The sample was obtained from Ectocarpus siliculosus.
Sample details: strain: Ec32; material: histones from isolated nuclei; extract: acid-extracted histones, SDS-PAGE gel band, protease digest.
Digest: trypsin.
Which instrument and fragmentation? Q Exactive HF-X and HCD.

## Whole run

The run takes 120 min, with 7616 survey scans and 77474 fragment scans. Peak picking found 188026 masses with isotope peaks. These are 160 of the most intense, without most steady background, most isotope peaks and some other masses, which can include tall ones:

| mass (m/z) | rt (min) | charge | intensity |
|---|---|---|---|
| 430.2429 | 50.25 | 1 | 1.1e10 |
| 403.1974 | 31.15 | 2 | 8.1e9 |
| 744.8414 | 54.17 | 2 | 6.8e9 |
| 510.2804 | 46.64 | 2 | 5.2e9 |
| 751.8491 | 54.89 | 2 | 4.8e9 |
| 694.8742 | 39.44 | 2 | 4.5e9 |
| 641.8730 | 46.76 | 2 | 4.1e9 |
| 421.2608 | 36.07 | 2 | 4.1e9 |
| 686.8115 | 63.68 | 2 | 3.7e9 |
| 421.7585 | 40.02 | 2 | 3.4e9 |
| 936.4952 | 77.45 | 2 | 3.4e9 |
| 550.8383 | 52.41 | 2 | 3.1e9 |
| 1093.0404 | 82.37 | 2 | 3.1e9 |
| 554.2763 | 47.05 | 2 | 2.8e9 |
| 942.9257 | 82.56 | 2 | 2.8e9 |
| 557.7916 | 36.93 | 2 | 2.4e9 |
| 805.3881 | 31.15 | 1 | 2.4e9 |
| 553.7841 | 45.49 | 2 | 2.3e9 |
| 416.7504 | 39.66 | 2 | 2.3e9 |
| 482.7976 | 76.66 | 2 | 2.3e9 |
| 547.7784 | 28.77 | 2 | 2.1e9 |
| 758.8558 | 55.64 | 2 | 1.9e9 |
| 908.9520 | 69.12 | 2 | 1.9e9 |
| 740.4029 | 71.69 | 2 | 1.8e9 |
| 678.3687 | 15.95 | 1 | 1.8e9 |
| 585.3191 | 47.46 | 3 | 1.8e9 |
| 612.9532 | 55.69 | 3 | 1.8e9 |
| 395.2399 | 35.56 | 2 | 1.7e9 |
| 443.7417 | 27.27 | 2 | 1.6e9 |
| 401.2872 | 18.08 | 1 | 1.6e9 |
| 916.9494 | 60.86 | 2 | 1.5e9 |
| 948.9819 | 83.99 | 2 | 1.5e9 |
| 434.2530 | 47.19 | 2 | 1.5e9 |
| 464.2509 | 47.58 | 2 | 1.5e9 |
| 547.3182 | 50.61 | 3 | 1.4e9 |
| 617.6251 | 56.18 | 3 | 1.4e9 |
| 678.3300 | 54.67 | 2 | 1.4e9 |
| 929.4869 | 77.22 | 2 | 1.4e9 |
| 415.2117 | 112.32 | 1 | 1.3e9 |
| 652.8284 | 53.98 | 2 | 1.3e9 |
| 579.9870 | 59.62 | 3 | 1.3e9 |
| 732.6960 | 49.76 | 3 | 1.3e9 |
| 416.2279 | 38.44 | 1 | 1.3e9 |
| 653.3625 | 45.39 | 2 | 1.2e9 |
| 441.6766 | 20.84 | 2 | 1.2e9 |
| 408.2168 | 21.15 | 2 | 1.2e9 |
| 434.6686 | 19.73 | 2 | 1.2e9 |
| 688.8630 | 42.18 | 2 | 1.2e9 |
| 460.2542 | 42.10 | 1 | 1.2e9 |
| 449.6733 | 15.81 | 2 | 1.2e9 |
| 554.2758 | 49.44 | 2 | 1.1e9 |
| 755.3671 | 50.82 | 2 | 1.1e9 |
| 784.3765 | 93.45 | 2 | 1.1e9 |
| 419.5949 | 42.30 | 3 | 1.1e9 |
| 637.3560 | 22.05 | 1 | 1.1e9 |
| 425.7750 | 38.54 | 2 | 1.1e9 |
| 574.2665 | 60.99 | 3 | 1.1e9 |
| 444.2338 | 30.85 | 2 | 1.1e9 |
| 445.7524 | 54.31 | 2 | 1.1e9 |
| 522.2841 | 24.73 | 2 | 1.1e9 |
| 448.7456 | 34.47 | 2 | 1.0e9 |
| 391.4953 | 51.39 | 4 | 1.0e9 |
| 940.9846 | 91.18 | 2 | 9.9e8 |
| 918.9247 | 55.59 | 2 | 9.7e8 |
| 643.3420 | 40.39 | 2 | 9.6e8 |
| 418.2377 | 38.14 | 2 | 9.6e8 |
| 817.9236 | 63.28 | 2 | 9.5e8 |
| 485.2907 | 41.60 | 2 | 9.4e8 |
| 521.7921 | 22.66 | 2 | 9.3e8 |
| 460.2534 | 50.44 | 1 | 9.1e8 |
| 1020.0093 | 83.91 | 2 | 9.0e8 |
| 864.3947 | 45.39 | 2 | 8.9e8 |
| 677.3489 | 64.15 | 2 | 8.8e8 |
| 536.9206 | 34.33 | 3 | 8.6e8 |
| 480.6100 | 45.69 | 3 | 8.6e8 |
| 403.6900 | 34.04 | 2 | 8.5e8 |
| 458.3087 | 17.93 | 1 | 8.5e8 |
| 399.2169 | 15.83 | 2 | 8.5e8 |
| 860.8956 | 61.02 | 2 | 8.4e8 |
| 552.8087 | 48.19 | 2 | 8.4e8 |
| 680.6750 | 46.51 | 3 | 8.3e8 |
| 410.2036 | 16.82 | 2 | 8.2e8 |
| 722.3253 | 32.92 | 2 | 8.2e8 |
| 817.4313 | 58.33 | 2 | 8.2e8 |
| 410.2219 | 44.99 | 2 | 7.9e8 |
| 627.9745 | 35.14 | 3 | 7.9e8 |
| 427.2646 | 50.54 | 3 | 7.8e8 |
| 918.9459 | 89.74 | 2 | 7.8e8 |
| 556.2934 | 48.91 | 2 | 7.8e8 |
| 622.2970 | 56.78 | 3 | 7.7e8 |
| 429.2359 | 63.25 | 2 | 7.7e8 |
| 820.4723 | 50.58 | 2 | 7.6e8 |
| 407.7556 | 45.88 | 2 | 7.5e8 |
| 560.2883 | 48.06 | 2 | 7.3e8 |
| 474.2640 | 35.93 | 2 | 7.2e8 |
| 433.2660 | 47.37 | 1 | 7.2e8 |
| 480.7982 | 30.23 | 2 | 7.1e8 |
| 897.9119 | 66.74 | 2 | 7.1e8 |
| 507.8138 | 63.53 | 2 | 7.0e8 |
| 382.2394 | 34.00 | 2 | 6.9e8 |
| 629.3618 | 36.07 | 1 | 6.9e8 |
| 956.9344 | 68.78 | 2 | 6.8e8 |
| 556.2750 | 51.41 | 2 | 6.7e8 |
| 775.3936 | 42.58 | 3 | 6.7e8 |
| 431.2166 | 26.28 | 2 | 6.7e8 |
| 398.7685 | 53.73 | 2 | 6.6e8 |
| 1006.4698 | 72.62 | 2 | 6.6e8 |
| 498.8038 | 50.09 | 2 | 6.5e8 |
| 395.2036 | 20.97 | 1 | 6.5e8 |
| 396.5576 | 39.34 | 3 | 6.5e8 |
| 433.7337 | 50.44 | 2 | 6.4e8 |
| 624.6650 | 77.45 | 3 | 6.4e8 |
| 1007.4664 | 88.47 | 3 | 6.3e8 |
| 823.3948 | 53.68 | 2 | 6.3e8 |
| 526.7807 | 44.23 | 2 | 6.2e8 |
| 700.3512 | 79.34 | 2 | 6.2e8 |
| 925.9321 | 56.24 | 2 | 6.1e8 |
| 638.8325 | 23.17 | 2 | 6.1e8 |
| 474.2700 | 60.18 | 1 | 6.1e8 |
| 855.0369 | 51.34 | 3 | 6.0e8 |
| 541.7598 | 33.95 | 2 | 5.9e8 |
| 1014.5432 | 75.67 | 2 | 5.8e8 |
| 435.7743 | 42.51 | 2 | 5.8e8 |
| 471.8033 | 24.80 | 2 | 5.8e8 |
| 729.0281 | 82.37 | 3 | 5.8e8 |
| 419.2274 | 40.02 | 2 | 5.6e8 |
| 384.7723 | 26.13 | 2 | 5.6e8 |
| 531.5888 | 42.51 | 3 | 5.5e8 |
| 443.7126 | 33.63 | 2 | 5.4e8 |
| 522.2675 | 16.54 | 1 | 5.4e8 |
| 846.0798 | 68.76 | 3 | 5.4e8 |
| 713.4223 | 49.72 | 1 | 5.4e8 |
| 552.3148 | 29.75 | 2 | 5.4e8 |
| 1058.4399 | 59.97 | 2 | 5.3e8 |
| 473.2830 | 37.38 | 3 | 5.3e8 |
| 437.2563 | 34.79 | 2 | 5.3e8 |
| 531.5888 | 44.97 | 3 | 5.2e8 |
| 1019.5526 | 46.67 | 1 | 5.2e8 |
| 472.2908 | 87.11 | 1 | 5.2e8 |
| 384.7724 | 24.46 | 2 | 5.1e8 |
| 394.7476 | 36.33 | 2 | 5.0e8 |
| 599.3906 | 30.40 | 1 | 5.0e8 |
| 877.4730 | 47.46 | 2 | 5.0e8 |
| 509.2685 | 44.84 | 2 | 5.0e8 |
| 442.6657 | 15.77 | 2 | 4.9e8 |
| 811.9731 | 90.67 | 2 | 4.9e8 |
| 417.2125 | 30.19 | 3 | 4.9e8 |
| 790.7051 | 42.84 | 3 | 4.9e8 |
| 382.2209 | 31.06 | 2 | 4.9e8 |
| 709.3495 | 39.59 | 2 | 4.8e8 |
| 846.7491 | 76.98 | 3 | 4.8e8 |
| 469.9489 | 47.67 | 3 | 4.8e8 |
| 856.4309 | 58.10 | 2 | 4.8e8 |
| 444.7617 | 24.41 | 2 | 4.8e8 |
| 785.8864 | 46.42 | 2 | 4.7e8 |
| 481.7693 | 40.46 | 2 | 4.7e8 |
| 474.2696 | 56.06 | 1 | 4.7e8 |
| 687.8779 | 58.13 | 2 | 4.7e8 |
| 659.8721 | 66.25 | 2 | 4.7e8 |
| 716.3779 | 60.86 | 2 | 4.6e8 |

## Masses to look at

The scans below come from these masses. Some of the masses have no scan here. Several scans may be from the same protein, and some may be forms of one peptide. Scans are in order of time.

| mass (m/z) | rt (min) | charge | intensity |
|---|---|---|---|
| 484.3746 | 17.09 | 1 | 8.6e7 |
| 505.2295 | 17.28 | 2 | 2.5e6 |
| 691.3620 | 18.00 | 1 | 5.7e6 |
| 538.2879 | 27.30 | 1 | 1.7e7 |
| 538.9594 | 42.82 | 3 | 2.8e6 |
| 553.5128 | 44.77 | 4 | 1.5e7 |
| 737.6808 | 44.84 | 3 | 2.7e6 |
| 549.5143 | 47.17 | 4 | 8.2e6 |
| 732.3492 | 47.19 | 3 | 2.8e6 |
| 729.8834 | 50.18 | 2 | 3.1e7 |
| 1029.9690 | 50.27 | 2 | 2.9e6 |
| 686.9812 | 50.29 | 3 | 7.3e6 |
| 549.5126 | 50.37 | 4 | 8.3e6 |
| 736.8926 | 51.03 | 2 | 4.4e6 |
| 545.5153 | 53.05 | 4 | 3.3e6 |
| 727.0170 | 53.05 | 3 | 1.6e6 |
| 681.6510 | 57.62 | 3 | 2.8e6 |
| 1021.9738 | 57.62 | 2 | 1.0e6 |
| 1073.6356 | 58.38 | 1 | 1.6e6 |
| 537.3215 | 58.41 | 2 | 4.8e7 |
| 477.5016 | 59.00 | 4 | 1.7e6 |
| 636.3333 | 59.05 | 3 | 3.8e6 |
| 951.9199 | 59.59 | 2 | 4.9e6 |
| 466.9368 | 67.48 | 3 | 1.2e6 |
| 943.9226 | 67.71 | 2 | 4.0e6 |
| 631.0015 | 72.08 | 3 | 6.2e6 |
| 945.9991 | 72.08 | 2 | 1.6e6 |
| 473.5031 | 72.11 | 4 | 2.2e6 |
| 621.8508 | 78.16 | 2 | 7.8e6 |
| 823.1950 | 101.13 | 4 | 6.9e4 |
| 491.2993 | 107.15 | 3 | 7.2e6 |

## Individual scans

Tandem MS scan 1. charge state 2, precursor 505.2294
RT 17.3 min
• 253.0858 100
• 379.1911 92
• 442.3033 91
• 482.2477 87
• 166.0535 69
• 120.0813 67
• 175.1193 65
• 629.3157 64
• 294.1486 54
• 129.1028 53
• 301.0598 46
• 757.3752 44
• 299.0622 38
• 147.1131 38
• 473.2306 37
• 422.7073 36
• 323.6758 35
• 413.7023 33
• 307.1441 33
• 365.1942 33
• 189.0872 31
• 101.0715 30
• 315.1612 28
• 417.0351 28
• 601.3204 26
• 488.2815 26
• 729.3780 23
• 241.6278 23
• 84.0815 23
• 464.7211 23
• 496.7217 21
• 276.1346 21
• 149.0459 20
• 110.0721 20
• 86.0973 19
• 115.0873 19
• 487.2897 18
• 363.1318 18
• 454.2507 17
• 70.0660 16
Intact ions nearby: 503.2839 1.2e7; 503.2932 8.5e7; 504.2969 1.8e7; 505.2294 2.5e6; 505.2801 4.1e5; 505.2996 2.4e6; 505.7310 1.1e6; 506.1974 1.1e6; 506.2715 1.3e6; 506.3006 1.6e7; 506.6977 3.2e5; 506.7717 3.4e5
What it could be:
  RTSHFQSM[+15.9949] - 95%
Matched peaks: imm(Q) (101.0715), imm(H) (110.0721), imm(F) (120.0813), y1 (166.0535), y2-CH4SO (189.0872), b4²⁺ (241.6278), y2 (253.0858), int FQ (276.1346), b5²⁺ (315.1612), y3-H2O (363.1318), b6²⁺ (379.1911), b7-H2O²⁺ (413.7023), b7²⁺ (422.7073), a4 (454.2507), precursor-CH4SO²⁺ (473.2306), b4 (482.2477), precursor-NH3²⁺ (496.7217), a5 (601.3204), b5 (629.3157), a6 (729.3780), b6 (757.3752)

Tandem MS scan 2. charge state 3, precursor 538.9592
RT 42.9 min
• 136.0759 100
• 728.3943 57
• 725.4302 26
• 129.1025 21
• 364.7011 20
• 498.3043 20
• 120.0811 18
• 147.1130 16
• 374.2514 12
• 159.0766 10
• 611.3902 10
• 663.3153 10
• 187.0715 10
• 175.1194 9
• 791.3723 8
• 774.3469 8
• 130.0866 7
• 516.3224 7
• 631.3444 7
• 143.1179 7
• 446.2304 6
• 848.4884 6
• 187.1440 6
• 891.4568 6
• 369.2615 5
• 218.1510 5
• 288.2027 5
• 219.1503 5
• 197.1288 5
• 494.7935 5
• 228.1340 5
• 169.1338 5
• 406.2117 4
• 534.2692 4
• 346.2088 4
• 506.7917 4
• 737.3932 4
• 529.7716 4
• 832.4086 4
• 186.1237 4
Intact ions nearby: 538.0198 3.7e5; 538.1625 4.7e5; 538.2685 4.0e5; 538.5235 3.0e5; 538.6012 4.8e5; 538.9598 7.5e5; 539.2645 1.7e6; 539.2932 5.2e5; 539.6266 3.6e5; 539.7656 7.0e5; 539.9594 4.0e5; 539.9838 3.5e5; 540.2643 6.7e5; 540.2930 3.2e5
What it could be:
  RLVELNVQEQC[+57.0215]VK - 99%
Matched peaks: y1-H2O (129.1025), y1-NH3 (130.0866), y1 (147.1130), b3 (369.2615), y3 (406.2117), b4 (498.3043), y4 (534.2692), b5 (611.3902), y5 (663.3153), b6 (725.4302), y6-NH3 (774.3469), y6 (791.3723)
Likely interfering peptide: DAYPDGLAGAK/2 at m/z 539.26, with b2 (187.0715), y2 (218.1510), y4 (346.2088), y7 (631.3444), y8 (728.3943), y9 (891.4568)

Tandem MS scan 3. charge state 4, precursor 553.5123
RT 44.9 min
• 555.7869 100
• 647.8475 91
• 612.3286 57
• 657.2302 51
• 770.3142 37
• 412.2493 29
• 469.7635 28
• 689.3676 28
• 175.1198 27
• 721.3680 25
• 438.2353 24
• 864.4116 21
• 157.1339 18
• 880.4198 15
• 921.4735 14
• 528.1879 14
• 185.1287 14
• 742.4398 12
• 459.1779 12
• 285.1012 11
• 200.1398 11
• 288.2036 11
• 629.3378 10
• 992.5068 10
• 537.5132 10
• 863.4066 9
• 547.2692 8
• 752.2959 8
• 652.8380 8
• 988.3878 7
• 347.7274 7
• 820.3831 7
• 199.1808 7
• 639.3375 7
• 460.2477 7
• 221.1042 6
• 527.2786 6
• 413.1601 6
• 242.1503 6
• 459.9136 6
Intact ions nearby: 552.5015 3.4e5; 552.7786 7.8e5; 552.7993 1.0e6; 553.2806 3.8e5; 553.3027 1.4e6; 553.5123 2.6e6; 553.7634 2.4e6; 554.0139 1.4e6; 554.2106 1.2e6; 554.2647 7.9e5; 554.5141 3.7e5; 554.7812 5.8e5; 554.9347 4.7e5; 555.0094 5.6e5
What it could be:
  M[+15.9949]HQDELM[+15.9949]ALGDDELIHRR - 99%
Matched peaks: int AL-CO (157.1339), y1 (175.1198), int AL (185.1287), b2-CH4SO (221.1042), int ALG (242.1503), b2 (285.1012), y5²⁺ (347.7274), y6²⁺ (412.2493), b3 (413.1601), b7²⁺ (459.1779), y7²⁺ (469.7635), y8²⁺ (527.2786), b4 (528.1879), precursor-CH4SO⁴⁺ (537.5132), y9-NH3²⁺ (547.2692), y9²⁺ (555.7869), y10²⁺ (612.3286), y11-NH3²⁺ (639.3375), y11²⁺ (647.8475), b5 (657.2302), y12-CH4SO²⁺ (689.3676), y12²⁺ (721.3680), b6 (770.3142), b8 (988.3878)

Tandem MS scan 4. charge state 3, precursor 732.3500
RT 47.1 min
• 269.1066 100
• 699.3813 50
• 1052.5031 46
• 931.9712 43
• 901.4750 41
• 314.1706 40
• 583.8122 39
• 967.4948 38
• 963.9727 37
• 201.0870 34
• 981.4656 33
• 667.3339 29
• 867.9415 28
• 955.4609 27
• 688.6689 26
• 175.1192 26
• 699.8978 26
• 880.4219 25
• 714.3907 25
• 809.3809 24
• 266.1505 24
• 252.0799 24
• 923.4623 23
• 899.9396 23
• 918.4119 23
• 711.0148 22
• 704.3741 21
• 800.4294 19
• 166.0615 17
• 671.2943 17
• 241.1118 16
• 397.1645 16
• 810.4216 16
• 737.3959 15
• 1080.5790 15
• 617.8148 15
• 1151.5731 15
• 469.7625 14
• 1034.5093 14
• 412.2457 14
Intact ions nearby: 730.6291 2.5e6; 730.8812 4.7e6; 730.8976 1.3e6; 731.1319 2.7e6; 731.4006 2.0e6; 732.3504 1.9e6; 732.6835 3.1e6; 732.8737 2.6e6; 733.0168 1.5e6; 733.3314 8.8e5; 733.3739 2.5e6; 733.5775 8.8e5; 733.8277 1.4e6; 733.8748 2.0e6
Relative to scan 3, this peptide measures about 15.99 Da lighter. Recurring here: that scan's y1, y6²⁺ and y7²⁺. Shifted by that mass: scan 3's b2 to 269.1066, b3 to 397.1645.
What it could be:
  MHQDELM[+15.9949]ALGDDELIHRR - 90%
Matched peaks: y1 (175.1192), a2 (241.1118), b2 (269.1066), b3 (397.1645), y6²⁺ (412.2457), y7²⁺ (469.7625), y17³⁺ (688.6689), precursor-CH4SO³⁺ (711.0148), y15-CH4SO²⁺ (867.9415), y15²⁺ (899.9396), y16-CH4SO²⁺ (931.9712), y16-NH3²⁺ (955.4609), y16²⁺ (963.9727)
Likely interfering peptide: AELVATATAMSQSGK/2 at m/z 732.87, with b2 (201.0870), b3 (314.1706), y8 (809.3809), y9 (880.4219), y10 (981.4656), y11 (1052.5031), y12 (1151.5731)

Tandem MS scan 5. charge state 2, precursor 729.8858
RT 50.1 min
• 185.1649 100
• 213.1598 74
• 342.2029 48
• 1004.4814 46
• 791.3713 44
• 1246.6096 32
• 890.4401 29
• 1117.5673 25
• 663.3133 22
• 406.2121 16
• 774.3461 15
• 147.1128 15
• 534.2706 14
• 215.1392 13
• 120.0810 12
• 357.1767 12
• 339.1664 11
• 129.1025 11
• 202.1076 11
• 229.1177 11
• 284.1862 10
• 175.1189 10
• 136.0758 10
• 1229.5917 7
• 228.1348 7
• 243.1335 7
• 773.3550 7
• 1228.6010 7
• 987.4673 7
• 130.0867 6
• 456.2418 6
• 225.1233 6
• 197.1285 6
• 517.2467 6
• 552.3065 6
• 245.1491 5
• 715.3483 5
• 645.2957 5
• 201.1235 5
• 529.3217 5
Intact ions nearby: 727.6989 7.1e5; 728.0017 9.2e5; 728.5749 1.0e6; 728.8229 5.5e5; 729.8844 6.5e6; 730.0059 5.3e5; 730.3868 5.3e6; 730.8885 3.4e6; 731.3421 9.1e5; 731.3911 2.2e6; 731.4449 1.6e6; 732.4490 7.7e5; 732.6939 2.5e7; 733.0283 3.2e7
Relative to scan 2, the neutral mass is about 156.10 Da lighter. Shared peaks include that scan's y1, y3, y4, y5 and y6. Moved by the same mass: that scan's b3 to 213.1598 (b2 here), b4 to 342.2029 (b3 here).
What it could be:
  LVELNVQEQC[+57.0215]VK - 99%
Matched peaks: y1-H2O (129.1025), y1-NH3 (130.0867), y1 (147.1128), a2 (185.1649), int VE-CO (201.1235), b2 (213.1598), int EL-CO (215.1392), int EL-H2O (225.1233), int LN (228.1348), int VE (229.1177), int EL (243.1335), int ELN-H2O (339.1664), b3 (342.2029), int ELN (357.1767), y3 (406.2121), int VELN (456.2418), y4-NH3 (517.2467), y4 (534.2706), b5-NH3 (552.3065), y5 (663.3133), y6-H2O (773.3550), y6-NH3 (774.3461), y6 (791.3713), y7 (890.4401), y8 (1004.4814), y9 (1117.5673), y10-H2O (1228.6010), y10-NH3 (1229.5917), y10 (1246.6096)

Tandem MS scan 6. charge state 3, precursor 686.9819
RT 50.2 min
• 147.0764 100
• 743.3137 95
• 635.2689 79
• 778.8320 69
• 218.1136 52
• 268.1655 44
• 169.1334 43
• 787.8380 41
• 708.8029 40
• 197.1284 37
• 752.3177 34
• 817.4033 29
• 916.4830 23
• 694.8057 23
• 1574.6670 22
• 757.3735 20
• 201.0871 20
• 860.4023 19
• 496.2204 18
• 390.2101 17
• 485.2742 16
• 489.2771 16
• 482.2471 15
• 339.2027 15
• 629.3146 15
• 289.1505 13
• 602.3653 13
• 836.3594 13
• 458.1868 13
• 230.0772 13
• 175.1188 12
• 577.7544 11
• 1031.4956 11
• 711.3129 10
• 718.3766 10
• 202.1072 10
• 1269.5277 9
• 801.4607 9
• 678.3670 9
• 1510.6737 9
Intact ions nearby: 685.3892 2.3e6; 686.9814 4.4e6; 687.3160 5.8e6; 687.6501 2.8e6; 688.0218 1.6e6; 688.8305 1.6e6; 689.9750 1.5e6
Relative to scan 1, this peptide measures about 1049.48 Da heavier. Recurring here: that scan's b4, b5 and b6.
What it could be:
  RTSHFQSM[+15.9949]YDFSAPVAAQ - 99%
Matched peaks: y1 (147.0764), int PV-CO (169.1334), int PV (197.1284), y2-NH3 (201.0871), y2 (218.1136), int APV (268.1655), y3 (289.1505), int APVA (339.2027), b4 (482.2471), y5 (485.2742), b8²⁺ (496.2204), b9²⁺ (577.7544), b5 (629.3146), b10²⁺ (635.2689), b11²⁺ (708.8029), b12-H2O²⁺ (743.3137), b12²⁺ (752.3177), b6 (757.3735), b13-H2O²⁺ (778.8320), b13²⁺ (787.8380), b14²⁺ (836.3594), b10 (1269.5277), b13-CH4SO (1510.6737), b13 (1574.6670)

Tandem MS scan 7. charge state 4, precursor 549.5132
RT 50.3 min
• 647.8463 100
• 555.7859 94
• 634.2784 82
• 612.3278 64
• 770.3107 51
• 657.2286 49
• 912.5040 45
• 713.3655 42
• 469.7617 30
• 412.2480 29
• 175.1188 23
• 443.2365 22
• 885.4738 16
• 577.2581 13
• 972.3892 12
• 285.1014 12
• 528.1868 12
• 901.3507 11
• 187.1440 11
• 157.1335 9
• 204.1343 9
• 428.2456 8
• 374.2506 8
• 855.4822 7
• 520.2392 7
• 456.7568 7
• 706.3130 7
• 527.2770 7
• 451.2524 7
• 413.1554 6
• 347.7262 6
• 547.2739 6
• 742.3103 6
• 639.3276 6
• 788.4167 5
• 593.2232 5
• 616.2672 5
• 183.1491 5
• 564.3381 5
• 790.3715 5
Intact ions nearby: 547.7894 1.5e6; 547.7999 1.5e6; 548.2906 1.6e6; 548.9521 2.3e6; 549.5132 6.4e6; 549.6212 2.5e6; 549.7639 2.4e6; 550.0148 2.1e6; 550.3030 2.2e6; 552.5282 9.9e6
The same neutral mass as scan 4, in a different charge state, but 3 min later. A modification may sit on another residue here, which would move the fragments between the two sites. The peaks in common include that scan's y1, y6²⁺ and y7²⁺.
What it could be:
  M[+15.9949]HQDELMALGDDELIHRR - 99%
Matched peaks: y1 (175.1188), b2 (285.1014), y5²⁺ (347.7262), y6²⁺ (412.2480), b3 (413.1554), y3-NH3 (451.2524), y7²⁺ (469.7617), y8²⁺ (527.2770), b4 (528.1868), y9-NH3²⁺ (547.2739), y9²⁺ (555.7859), y4-NH3 (564.3381), y10²⁺ (612.3278), y11-NH3²⁺ (639.3276), y11²⁺ (647.8463), b5 (657.2286), b6-CH4SO (706.3130), y12²⁺ (713.3655), b6 (770.3107), b7 (901.3507), b8 (972.3892)
Likely interfering peptide: FRIPLGGGGGVGGGSGDGK/3 at m/z 548.95, with y2 (204.1343), y6 (520.2392), y7 (577.2581), y8 (634.2784), y10 (790.3715), b9 (855.4822), b10 (912.5040)

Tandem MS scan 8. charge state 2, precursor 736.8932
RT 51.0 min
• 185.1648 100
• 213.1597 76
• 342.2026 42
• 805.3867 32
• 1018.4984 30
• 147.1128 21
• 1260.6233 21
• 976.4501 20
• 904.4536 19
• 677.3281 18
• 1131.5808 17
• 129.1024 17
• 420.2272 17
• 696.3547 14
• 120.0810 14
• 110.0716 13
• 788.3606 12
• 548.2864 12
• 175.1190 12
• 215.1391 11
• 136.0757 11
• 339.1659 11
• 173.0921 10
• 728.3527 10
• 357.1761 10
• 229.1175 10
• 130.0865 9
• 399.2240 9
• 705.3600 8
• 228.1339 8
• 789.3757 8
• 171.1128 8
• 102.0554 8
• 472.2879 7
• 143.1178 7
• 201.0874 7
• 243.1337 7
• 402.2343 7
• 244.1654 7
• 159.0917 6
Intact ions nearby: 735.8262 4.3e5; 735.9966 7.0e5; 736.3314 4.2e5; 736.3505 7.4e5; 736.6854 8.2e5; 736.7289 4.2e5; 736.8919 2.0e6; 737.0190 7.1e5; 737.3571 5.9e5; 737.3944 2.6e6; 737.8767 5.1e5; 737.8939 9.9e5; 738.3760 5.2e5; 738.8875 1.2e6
Compared with scan 5, the neutral mass is about 14.01 Da heavier. Recurring here: that scan's b2, b3 and y1. Moved by the same mass: scan 5's y3 to 420.2272, y4 to 548.2864, y5 to 677.3281, y6 to 805.3867, y7 to 904.4536.
What it could be:
  LVELNVQEQC[+71.0371]VK - 75%
Matched peaks: imm(E) (102.0554), y1-H2O (129.1024), y1-NH3 (130.0865), y1 (147.1128), a2 (185.1648), b2 (213.1597), int EL-CO (215.1391), int LN (228.1339), int VE (229.1175), int EL (243.1337), int ELN-H2O (339.1659), b3 (342.2026), int ELN (357.1761), y3 (420.2272), y4 (548.2864), y5 (677.3281), y6-NH3 (788.3606), y6 (805.3867), y7 (904.4536), y8 (1018.4984), y9 (1131.5808), y10 (1260.6233)

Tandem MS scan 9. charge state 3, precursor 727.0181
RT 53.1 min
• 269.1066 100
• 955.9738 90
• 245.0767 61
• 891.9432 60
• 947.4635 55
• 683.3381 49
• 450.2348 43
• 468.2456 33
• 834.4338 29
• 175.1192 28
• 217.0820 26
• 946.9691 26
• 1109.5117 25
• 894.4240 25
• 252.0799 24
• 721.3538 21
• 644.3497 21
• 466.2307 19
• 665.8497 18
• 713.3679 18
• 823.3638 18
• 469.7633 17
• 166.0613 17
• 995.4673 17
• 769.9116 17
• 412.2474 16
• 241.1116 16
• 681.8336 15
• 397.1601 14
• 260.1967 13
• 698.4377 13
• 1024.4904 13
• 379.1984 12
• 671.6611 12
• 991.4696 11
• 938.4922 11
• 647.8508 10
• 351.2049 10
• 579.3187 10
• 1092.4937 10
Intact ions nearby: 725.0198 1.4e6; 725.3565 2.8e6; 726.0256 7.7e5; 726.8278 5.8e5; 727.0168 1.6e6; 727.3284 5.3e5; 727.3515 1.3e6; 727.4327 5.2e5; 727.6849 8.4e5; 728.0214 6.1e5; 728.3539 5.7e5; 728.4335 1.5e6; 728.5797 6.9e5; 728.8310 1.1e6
Relative to scan 7, the neutral mass is about 15.99 Da lighter. Shared peaks include that scan's y1, y6²⁺, y7²⁺, y11²⁺ and y12²⁺. Shifted by that mass: scan 7's b2 to 269.1066, b3 to 397.1601.
What it could be:
  MHQDELMALGDDELIHRR - 99%
Matched peaks: y1 (175.1192), int DE-CO (217.0820), a2 (241.1116), int DE (245.0767), b2 (269.1066), b3 (397.1601), y6²⁺ (412.2474), y7²⁺ (469.7633), y11²⁺ (647.8508), y17³⁺ (683.3381), y12²⁺ (713.3679), y13²⁺ (769.9116), y14²⁺ (834.4338), y15²⁺ (891.9432), y16-H2O²⁺ (946.9691), y16-NH3²⁺ (947.4635), y16²⁺ (955.9738), y17²⁺ (1024.4904)

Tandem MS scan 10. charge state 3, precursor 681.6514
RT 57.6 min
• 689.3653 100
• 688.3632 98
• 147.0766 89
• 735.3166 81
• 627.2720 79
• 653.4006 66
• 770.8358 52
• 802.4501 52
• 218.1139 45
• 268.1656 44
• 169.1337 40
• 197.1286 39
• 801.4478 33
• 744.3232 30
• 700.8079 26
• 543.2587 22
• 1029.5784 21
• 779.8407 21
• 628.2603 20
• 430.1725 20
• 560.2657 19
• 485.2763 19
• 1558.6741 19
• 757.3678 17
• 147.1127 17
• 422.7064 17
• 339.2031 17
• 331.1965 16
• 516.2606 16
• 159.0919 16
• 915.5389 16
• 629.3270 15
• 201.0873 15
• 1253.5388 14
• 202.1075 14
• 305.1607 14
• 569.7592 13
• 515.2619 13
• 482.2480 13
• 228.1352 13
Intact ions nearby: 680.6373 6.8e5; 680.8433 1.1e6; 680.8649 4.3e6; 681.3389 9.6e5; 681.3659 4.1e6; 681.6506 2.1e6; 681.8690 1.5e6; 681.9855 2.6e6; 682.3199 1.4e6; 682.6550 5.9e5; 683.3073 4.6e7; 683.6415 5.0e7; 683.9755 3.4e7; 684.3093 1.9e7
Relative to scan 6, this peptide measures about 15.99 Da lighter. Recurring here: scan 6's b4, b6, y1, y2 and y5. Moved by the same mass, divided by the ion's charge: scan 6's b9²⁺ to 569.7592, b10 to 1253.5388, b10²⁺ to 627.2720, b11²⁺ to 700.8079, b12²⁺ to 744.3232.
What it could be:
  RTSHFQSMYDFSAPVAAQ - 99%
Matched peaks: y1 (147.0766), int PV-CO (169.1337), int PV (197.1286), y2-NH3 (201.0873), y2 (218.1139), int APV (268.1656), int APVA (339.2031), b7²⁺ (422.7064), b4 (482.2480), y5 (485.2763), b9²⁺ (569.7592), b10²⁺ (627.2720), b11²⁺ (700.8079), b12-H2O²⁺ (735.3166), b12²⁺ (744.3232), b6 (757.3678), b13-H2O²⁺ (770.8358), b13²⁺ (779.8407), b10 (1253.5388), b13 (1558.6741)

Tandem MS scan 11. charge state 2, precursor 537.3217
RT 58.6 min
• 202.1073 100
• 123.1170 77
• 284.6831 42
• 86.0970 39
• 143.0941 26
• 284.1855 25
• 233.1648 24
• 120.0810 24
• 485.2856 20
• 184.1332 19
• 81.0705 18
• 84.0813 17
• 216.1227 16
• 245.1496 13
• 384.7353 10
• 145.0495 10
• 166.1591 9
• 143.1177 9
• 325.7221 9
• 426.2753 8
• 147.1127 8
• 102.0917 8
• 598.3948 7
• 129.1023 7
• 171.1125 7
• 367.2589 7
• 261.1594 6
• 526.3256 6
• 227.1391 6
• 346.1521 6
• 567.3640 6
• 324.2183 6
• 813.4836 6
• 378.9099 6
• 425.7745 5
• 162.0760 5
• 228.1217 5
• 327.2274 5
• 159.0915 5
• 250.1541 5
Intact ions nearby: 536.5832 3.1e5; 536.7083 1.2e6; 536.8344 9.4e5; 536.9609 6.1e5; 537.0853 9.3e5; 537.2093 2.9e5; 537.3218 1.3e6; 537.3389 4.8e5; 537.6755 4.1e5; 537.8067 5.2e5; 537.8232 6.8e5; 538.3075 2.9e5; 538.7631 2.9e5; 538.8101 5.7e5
What it could be:
  LFNTPILQK - 90%
Matched peaks: imm(K-NH3) (84.0813), imm(L/I) (86.0970), imm(F) (120.0810), y1-H2O (129.1023), y1 (147.1127), a2 (233.1648), b2 (261.1594), y5 (598.3948), y7 (813.4836)

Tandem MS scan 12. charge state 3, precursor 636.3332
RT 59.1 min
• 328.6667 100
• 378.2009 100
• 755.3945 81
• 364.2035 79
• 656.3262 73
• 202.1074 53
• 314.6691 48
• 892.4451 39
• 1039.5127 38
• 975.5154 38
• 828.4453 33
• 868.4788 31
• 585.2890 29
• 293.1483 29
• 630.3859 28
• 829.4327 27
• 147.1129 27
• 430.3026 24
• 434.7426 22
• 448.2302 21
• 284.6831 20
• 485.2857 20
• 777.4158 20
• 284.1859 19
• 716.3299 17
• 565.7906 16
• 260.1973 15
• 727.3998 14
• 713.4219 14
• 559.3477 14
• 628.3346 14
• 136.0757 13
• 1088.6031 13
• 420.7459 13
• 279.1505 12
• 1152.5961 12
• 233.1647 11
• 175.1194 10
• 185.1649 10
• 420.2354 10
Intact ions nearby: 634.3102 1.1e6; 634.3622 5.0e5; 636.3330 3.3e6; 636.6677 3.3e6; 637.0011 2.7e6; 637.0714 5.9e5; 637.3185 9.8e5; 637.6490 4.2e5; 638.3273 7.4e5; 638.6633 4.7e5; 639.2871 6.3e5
What it could be:
  GGPHVHAVIFDM[+15.9949]AEGLIK - 99%
Matched peaks: y1 (147.1129), y2 (260.1973), b6²⁺ (293.1483), b7²⁺ (328.6667), b8²⁺ (378.2009), a5 (420.2354), y4 (430.3026), b9²⁺ (434.7426), b5 (448.2302), y5 (559.3477), b11²⁺ (565.7906), b6 (585.2890), a7 (628.3346), y6 (630.3859), b7 (656.3262), y7-CH4SO (713.4219), a8 (727.3998), b8 (755.3945), y7 (777.4158), y8-CH4SO (828.4453), b9 (868.4788), y8 (892.4451), y9-CH4SO (975.5154), y9 (1039.5127), y10-CH4SO (1088.6031), y10 (1152.5961)

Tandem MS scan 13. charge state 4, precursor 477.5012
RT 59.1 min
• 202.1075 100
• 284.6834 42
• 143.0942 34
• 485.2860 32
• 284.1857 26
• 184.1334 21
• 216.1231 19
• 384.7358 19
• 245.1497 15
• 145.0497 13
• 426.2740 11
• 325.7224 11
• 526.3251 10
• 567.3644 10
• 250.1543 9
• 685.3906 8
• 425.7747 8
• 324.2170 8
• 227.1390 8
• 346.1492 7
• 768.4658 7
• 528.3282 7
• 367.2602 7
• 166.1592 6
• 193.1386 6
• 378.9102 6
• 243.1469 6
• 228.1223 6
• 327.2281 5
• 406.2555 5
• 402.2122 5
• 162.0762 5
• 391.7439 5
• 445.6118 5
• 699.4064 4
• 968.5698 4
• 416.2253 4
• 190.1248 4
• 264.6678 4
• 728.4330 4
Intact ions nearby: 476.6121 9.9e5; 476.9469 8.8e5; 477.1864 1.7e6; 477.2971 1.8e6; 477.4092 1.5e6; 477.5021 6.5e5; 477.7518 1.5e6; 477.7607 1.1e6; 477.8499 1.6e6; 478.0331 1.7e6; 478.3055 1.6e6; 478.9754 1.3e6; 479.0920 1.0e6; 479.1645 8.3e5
What it could be:
  GGPHVHAVIFDM[+15.9949]AEGLIK - 60%
Matched peaks: none

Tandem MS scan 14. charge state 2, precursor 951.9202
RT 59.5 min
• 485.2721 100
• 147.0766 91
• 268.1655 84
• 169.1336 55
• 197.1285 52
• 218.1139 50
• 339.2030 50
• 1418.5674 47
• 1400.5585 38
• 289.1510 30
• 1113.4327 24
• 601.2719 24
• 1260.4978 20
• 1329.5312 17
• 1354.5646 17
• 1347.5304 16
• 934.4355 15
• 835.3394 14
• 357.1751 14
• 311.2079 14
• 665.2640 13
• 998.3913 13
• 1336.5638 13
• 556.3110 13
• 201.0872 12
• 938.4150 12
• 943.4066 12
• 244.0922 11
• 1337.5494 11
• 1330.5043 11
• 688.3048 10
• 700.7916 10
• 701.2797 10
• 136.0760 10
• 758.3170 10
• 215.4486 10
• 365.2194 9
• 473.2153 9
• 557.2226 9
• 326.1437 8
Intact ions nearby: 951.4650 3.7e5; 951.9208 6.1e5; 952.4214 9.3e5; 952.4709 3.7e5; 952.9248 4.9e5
Compared with scan 6, the neutral mass is about 156.10 Da lighter. Shared peaks include scan 6's y1, y2, y3 and y5. Moved by the same mass, divided by the ion's charge: that scan's b4 to 326.1437 (b3 here), b5 to 473.2153 (b4 here), b6 to 601.2719 (b5 here), b10 to 1113.4327 (b9 here), b10²⁺ to 557.2226 (b9²⁺ here).
What it could be:
  TSHFQSM[+15.9949]YDFSAPVAAQ - 99%
Matched peaks: imm(Y) (136.0760), y1 (147.0766), int PV-CO (169.1336), int PV (197.1285), y2-NH3 (201.0872), y2 (218.1139), int APV (268.1655), y3 (289.1510), b3 (326.1437), int APVA (339.2030), b4 (473.2153), y5 (485.2721), y6 (556.3110), b9²⁺ (557.2226), b5 (601.2719), b11-H2O²⁺ (665.2640), b6 (688.3048), b12-NH3²⁺ (701.2797), b13²⁺ (758.3170), b7 (835.3394), precursor-NH3²⁺ (943.4066), b9 (1113.4327), b10 (1260.4978), b11-H2O (1329.5312), b11-NH3 (1330.5043), b11 (1347.5304), b12-CH4SO (1354.5646), b12-H2O (1400.5585), b12 (1418.5674)

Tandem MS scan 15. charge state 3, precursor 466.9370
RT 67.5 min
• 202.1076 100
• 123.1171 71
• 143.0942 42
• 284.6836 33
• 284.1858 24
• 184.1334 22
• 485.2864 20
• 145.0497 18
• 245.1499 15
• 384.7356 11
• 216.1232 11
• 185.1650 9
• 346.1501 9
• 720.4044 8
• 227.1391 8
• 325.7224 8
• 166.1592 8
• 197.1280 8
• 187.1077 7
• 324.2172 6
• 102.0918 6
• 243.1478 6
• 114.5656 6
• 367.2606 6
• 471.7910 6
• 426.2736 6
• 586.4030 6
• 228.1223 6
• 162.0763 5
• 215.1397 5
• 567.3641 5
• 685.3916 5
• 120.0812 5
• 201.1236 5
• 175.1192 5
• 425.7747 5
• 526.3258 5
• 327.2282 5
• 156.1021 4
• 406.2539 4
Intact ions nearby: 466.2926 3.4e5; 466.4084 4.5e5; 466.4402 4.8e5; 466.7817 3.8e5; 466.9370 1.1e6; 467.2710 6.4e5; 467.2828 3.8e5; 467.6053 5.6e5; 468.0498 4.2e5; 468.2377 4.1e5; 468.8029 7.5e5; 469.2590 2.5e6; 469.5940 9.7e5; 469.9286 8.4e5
What it could be:
  ELDVDLQALVKR - 90%
Matched peaks: y1 (175.1192), a2 (215.1397), y8²⁺ (471.7910), y5 (586.4030)

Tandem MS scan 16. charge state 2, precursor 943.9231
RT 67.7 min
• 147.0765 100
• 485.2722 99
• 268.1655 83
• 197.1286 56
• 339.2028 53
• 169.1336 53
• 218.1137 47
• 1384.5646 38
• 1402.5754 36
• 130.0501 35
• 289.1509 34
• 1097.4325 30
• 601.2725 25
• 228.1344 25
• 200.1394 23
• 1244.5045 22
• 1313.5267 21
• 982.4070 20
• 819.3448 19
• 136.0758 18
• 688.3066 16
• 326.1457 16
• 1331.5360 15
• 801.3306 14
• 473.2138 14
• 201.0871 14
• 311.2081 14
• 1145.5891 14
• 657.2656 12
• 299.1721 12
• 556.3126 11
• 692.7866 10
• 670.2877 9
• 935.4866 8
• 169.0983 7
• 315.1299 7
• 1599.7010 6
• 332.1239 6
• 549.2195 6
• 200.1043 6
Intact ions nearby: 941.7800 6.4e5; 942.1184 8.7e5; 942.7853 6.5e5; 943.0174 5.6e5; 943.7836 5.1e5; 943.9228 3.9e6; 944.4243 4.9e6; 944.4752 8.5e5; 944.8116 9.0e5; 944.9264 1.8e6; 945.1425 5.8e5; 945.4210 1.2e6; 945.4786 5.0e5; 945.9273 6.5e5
Compared with scan 14, the neutral mass is about 15.99 Da lighter. Recurring here: that scan's b4, b5, b6, y1, y2, y3, y5 and y6. Shifted by that mass, divided by the ion's charge: scan 14's b7 to 819.3448, b9 to 1097.4325, b9²⁺ to 549.2195, b10 to 1244.5045, b11 to 1331.5360.
What it could be:
  TSHFQSMYDFSAPVAAQ - 99%
Matched peaks: y1-NH3 (130.0501), imm(Y) (136.0758), y1 (147.0765), int AP (169.0983), int PV-CO (169.1336), int PV (197.1286), y2-H2O (200.1043), y2-NH3 (201.0871), y2 (218.1137), int APV (268.1655), y3 (289.1509), b3 (326.1457), int APVA (339.2028), b4 (473.2138), y5 (485.2722), b9²⁺ (549.2195), y6 (556.3126), b5 (601.2725), b11-H2O²⁺ (657.2656), b6-H2O (670.2877), b6 (688.3066), b12-H2O²⁺ (692.7866), b7-H2O (801.3306), b7 (819.3448), b8 (982.4070), b9 (1097.4325), b10 (1244.5045), b11-H2O (1313.5267), b11 (1331.5360), b12-H2O (1384.5646), b12 (1402.5754)

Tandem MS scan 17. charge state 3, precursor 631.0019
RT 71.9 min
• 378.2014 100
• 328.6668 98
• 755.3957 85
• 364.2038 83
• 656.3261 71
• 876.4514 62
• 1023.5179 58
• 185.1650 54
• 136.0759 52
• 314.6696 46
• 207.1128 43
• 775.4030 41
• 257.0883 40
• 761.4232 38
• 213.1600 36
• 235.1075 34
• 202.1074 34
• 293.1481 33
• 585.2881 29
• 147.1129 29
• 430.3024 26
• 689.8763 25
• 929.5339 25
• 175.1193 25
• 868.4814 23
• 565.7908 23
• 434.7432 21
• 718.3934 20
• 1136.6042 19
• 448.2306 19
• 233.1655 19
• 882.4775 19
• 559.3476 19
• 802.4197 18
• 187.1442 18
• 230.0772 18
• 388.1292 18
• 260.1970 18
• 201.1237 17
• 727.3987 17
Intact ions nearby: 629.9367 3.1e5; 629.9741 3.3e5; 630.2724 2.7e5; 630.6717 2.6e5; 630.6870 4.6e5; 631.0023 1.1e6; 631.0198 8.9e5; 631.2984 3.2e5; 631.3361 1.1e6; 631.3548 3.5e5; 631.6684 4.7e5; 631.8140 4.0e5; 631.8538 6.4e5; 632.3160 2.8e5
Relative to scan 12, this peptide measures about 15.99 Da lighter. Recurring here: that scan's b8²⁺, b9, b9²⁺, b11²⁺, y1, y2, y4 and y5. Shifted by that mass: scan 12's y7 to 761.4232, y8 to 876.4514, y9 to 1023.5179, y10 to 1136.6042.
What it could be:
  GGPHVHAVIFDMAEGLIK - 99%
Matched peaks: y1 (147.1129), int VI-CO (185.1650), y3²⁺ (187.1442), int VI (213.1600), y2 (260.1970), b6²⁺ (293.1481), b7²⁺ (328.6668), b8²⁺ (378.2014), y4 (430.3024), b9²⁺ (434.7432), b5 (448.2306), y5 (559.3476), b11²⁺ (565.7908), b6 (585.2881), b7 (656.3261), a8 (727.3987), b8 (755.3957), y7 (761.4232), b9 (868.4814), y8 (876.4514), y9 (1023.5179), y10 (1136.6042)

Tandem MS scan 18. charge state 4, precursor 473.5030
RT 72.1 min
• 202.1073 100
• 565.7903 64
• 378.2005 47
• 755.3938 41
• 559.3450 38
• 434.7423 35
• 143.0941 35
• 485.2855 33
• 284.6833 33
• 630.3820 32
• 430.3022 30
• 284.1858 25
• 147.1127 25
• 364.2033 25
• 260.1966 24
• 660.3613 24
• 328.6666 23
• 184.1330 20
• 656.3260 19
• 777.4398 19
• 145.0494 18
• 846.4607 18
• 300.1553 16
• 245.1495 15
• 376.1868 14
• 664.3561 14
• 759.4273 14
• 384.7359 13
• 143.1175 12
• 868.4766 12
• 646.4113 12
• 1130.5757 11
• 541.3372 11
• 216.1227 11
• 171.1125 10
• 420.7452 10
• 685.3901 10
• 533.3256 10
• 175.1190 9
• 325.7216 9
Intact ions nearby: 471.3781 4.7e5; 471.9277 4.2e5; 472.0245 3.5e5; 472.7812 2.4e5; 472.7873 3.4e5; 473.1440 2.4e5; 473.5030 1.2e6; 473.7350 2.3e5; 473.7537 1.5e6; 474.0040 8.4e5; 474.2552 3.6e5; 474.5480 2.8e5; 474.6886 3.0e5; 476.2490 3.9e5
Same neutral mass as scan 17, in a different charge state and at about the same time. Recurring here: scan 17's b8²⁺, b9, b9²⁺, b11²⁺, y1, y2, y4 and y5.
What it could be:
  GGPHVHAVIFDMAEGLIK - 99%
Matched peaks: int AV-CO (143.1175), y1 (147.1127), int AV (171.1125), y2 (260.1966), int EGL (300.1553), b7²⁺ (328.6666), int IFD (376.1868), b8²⁺ (378.2005), y4 (430.3022), b9²⁺ (434.7423), y5-H2O (541.3372), y5 (559.3450), b11²⁺ (565.7903), y6 (630.3820), b7 (656.3260), b8 (755.3938), b9 (868.4766), b11 (1130.5757)

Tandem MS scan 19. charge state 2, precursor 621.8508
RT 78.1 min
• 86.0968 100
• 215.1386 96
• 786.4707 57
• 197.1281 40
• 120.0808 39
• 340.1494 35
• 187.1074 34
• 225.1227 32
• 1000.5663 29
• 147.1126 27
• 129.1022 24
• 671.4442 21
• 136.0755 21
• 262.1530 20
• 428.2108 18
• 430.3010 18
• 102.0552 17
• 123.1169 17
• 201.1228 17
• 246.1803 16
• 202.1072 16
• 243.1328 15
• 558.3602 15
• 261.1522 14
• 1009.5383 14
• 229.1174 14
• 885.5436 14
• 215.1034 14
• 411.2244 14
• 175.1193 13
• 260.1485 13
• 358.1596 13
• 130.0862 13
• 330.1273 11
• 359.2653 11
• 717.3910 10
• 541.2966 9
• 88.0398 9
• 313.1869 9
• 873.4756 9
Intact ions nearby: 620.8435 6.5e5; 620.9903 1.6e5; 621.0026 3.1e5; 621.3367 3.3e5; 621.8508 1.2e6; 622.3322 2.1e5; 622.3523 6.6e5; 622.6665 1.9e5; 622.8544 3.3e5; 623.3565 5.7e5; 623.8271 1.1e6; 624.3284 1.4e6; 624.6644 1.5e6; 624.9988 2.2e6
What it could be:
  ELDVDLQALVK - 99%
Matched peaks: imm(L/I) (86.0968), imm(D) (88.0398), a1 (102.0552), y1-H2O (129.1022), y1-NH3 (130.0862), y1 (147.1126), int DV-CO (187.1074), int LD-CO (201.1228), int DV (215.1034), a2 (215.1386), b2-H2O (225.1227), int LD (229.1174), b2 (243.1328), y2 (246.1803), int LQA (313.1869), int DVD (330.1273), b3-H2O (340.1494), b3 (358.1596), y3 (359.2653), int DLQA (428.2108), y4 (430.3010), y5 (558.3602), y6 (671.4442), y7 (786.4707), y8 (885.5436), y9 (1000.5663)

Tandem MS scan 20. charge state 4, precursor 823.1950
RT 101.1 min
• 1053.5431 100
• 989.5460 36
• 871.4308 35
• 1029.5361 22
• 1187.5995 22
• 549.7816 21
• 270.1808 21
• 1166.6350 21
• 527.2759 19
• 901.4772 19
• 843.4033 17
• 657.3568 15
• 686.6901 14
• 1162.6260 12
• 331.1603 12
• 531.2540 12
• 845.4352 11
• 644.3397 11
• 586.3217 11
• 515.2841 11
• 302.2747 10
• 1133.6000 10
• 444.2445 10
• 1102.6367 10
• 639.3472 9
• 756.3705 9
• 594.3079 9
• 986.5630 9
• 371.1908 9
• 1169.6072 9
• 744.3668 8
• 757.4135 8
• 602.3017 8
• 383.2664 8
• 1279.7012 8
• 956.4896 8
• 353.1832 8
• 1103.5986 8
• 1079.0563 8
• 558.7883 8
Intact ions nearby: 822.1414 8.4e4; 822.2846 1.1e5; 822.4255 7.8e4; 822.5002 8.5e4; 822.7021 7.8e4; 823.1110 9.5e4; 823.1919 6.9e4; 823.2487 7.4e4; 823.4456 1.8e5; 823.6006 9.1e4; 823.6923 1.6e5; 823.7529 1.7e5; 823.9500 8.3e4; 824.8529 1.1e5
What it could be: no peptide assigned
Several fragments fit a peptide of similar m/z: TTGAIAAAPFGSAAILPISWM[+15.9949]YIK/3 at m/z 822.78, with b4 (331.1603), b5 (444.2445), b6 (515.2841), b7 (586.3217), b8 (657.3568), y5 (756.3705), y6 (843.4033), b10 (901.4772), y7 (956.4896), y8 (1053.5431), y9 (1166.6350), b14 (1187.5995)

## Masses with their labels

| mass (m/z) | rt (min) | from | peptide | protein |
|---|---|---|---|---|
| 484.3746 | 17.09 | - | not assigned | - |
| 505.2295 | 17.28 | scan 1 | RTSHFQSM[+15.9949] | carbonic anhydrase (D8LLJ1) |
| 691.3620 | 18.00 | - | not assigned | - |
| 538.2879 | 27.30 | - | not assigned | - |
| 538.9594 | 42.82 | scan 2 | RLVELNVQEQC[+57.0215]VK | carbonic anhydrase (D8LLJ1) |
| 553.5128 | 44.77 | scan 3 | M[+15.9949]HQDELM[+15.9949]ALGDDELIHRR | carbonic anhydrase (D8LLJ1) |
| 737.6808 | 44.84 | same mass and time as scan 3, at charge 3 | M[+15.9949]HQDELM[+15.9949]ALGDDELIHRR | carbonic anhydrase (D8LLJ1) |
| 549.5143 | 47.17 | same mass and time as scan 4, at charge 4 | MHQDELM[+15.9949]ALGDDELIHRR | carbonic anhydrase (D8LLJ1) |
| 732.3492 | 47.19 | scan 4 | MHQDELM[+15.9949]ALGDDELIHRR | carbonic anhydrase (D8LLJ1) |
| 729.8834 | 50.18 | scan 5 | LVELNVQEQC[+57.0215]VK | carbonic anhydrase (D8LLJ1) |
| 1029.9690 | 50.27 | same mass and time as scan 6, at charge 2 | RTSHFQSM[+15.9949]YDFSAPVAAQ | carbonic anhydrase (D8LLJ1) |
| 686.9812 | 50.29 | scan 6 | RTSHFQSM[+15.9949]YDFSAPVAAQ | carbonic anhydrase (D8LLJ1) |
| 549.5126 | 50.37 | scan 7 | M[+15.9949]HQDELMALGDDELIHRR | carbonic anhydrase (D8LLJ1) |
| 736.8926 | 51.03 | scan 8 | LVELNVQEQC[+71.0371]VK (uncertain) | carbonic anhydrase (D8LLJ1), if the peptide is right |
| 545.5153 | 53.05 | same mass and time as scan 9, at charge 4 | MHQDELMALGDDELIHRR | carbonic anhydrase (D8LLJ1) |
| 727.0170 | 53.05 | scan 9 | MHQDELMALGDDELIHRR | carbonic anhydrase (D8LLJ1) |
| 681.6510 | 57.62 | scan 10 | RTSHFQSMYDFSAPVAAQ | carbonic anhydrase (D8LLJ1) |
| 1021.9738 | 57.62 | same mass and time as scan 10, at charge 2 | RTSHFQSMYDFSAPVAAQ | carbonic anhydrase (D8LLJ1) |
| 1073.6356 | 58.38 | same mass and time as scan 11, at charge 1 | LFNTPILQK | carbonic anhydrase (D8LLJ1) |
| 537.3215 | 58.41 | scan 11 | LFNTPILQK | carbonic anhydrase (D8LLJ1) |
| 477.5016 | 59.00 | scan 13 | GGPHVHAVIFDM[+15.9949]AEGLIK (uncertain) | carbonic anhydrase (D8LLJ1), if the peptide is right |
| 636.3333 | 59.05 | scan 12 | GGPHVHAVIFDM[+15.9949]AEGLIK | carbonic anhydrase (D8LLJ1) |
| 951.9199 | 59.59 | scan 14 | TSHFQSM[+15.9949]YDFSAPVAAQ | carbonic anhydrase (D8LLJ1) |
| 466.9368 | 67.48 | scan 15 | ELDVDLQALVKR | carbonic anhydrase (D8LLJ1) |
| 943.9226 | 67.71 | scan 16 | TSHFQSMYDFSAPVAAQ | carbonic anhydrase (D8LLJ1) |
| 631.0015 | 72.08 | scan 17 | GGPHVHAVIFDMAEGLIK | carbonic anhydrase (D8LLJ1) |
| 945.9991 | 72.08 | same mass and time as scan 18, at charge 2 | GGPHVHAVIFDMAEGLIK | carbonic anhydrase (D8LLJ1) |
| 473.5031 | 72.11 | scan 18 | GGPHVHAVIFDMAEGLIK | carbonic anhydrase (D8LLJ1) |
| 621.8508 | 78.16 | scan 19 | ELDVDLQALVK | carbonic anhydrase (D8LLJ1) |
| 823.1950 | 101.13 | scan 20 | not assigned | - |
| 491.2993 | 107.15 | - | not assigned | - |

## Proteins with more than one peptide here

- Scans 1, 2, 3, 4, 5, 6, 7, 9, 10, 11, 12, 14, 15, 16, 17, 18 and 19: 10 peptides of carbonic anhydrase (Esi_0368_0022, D8LLJ1). These scans cover residues 303-341 and 347-393 of its 393 residues. Scans 8 and 13 may belong here too.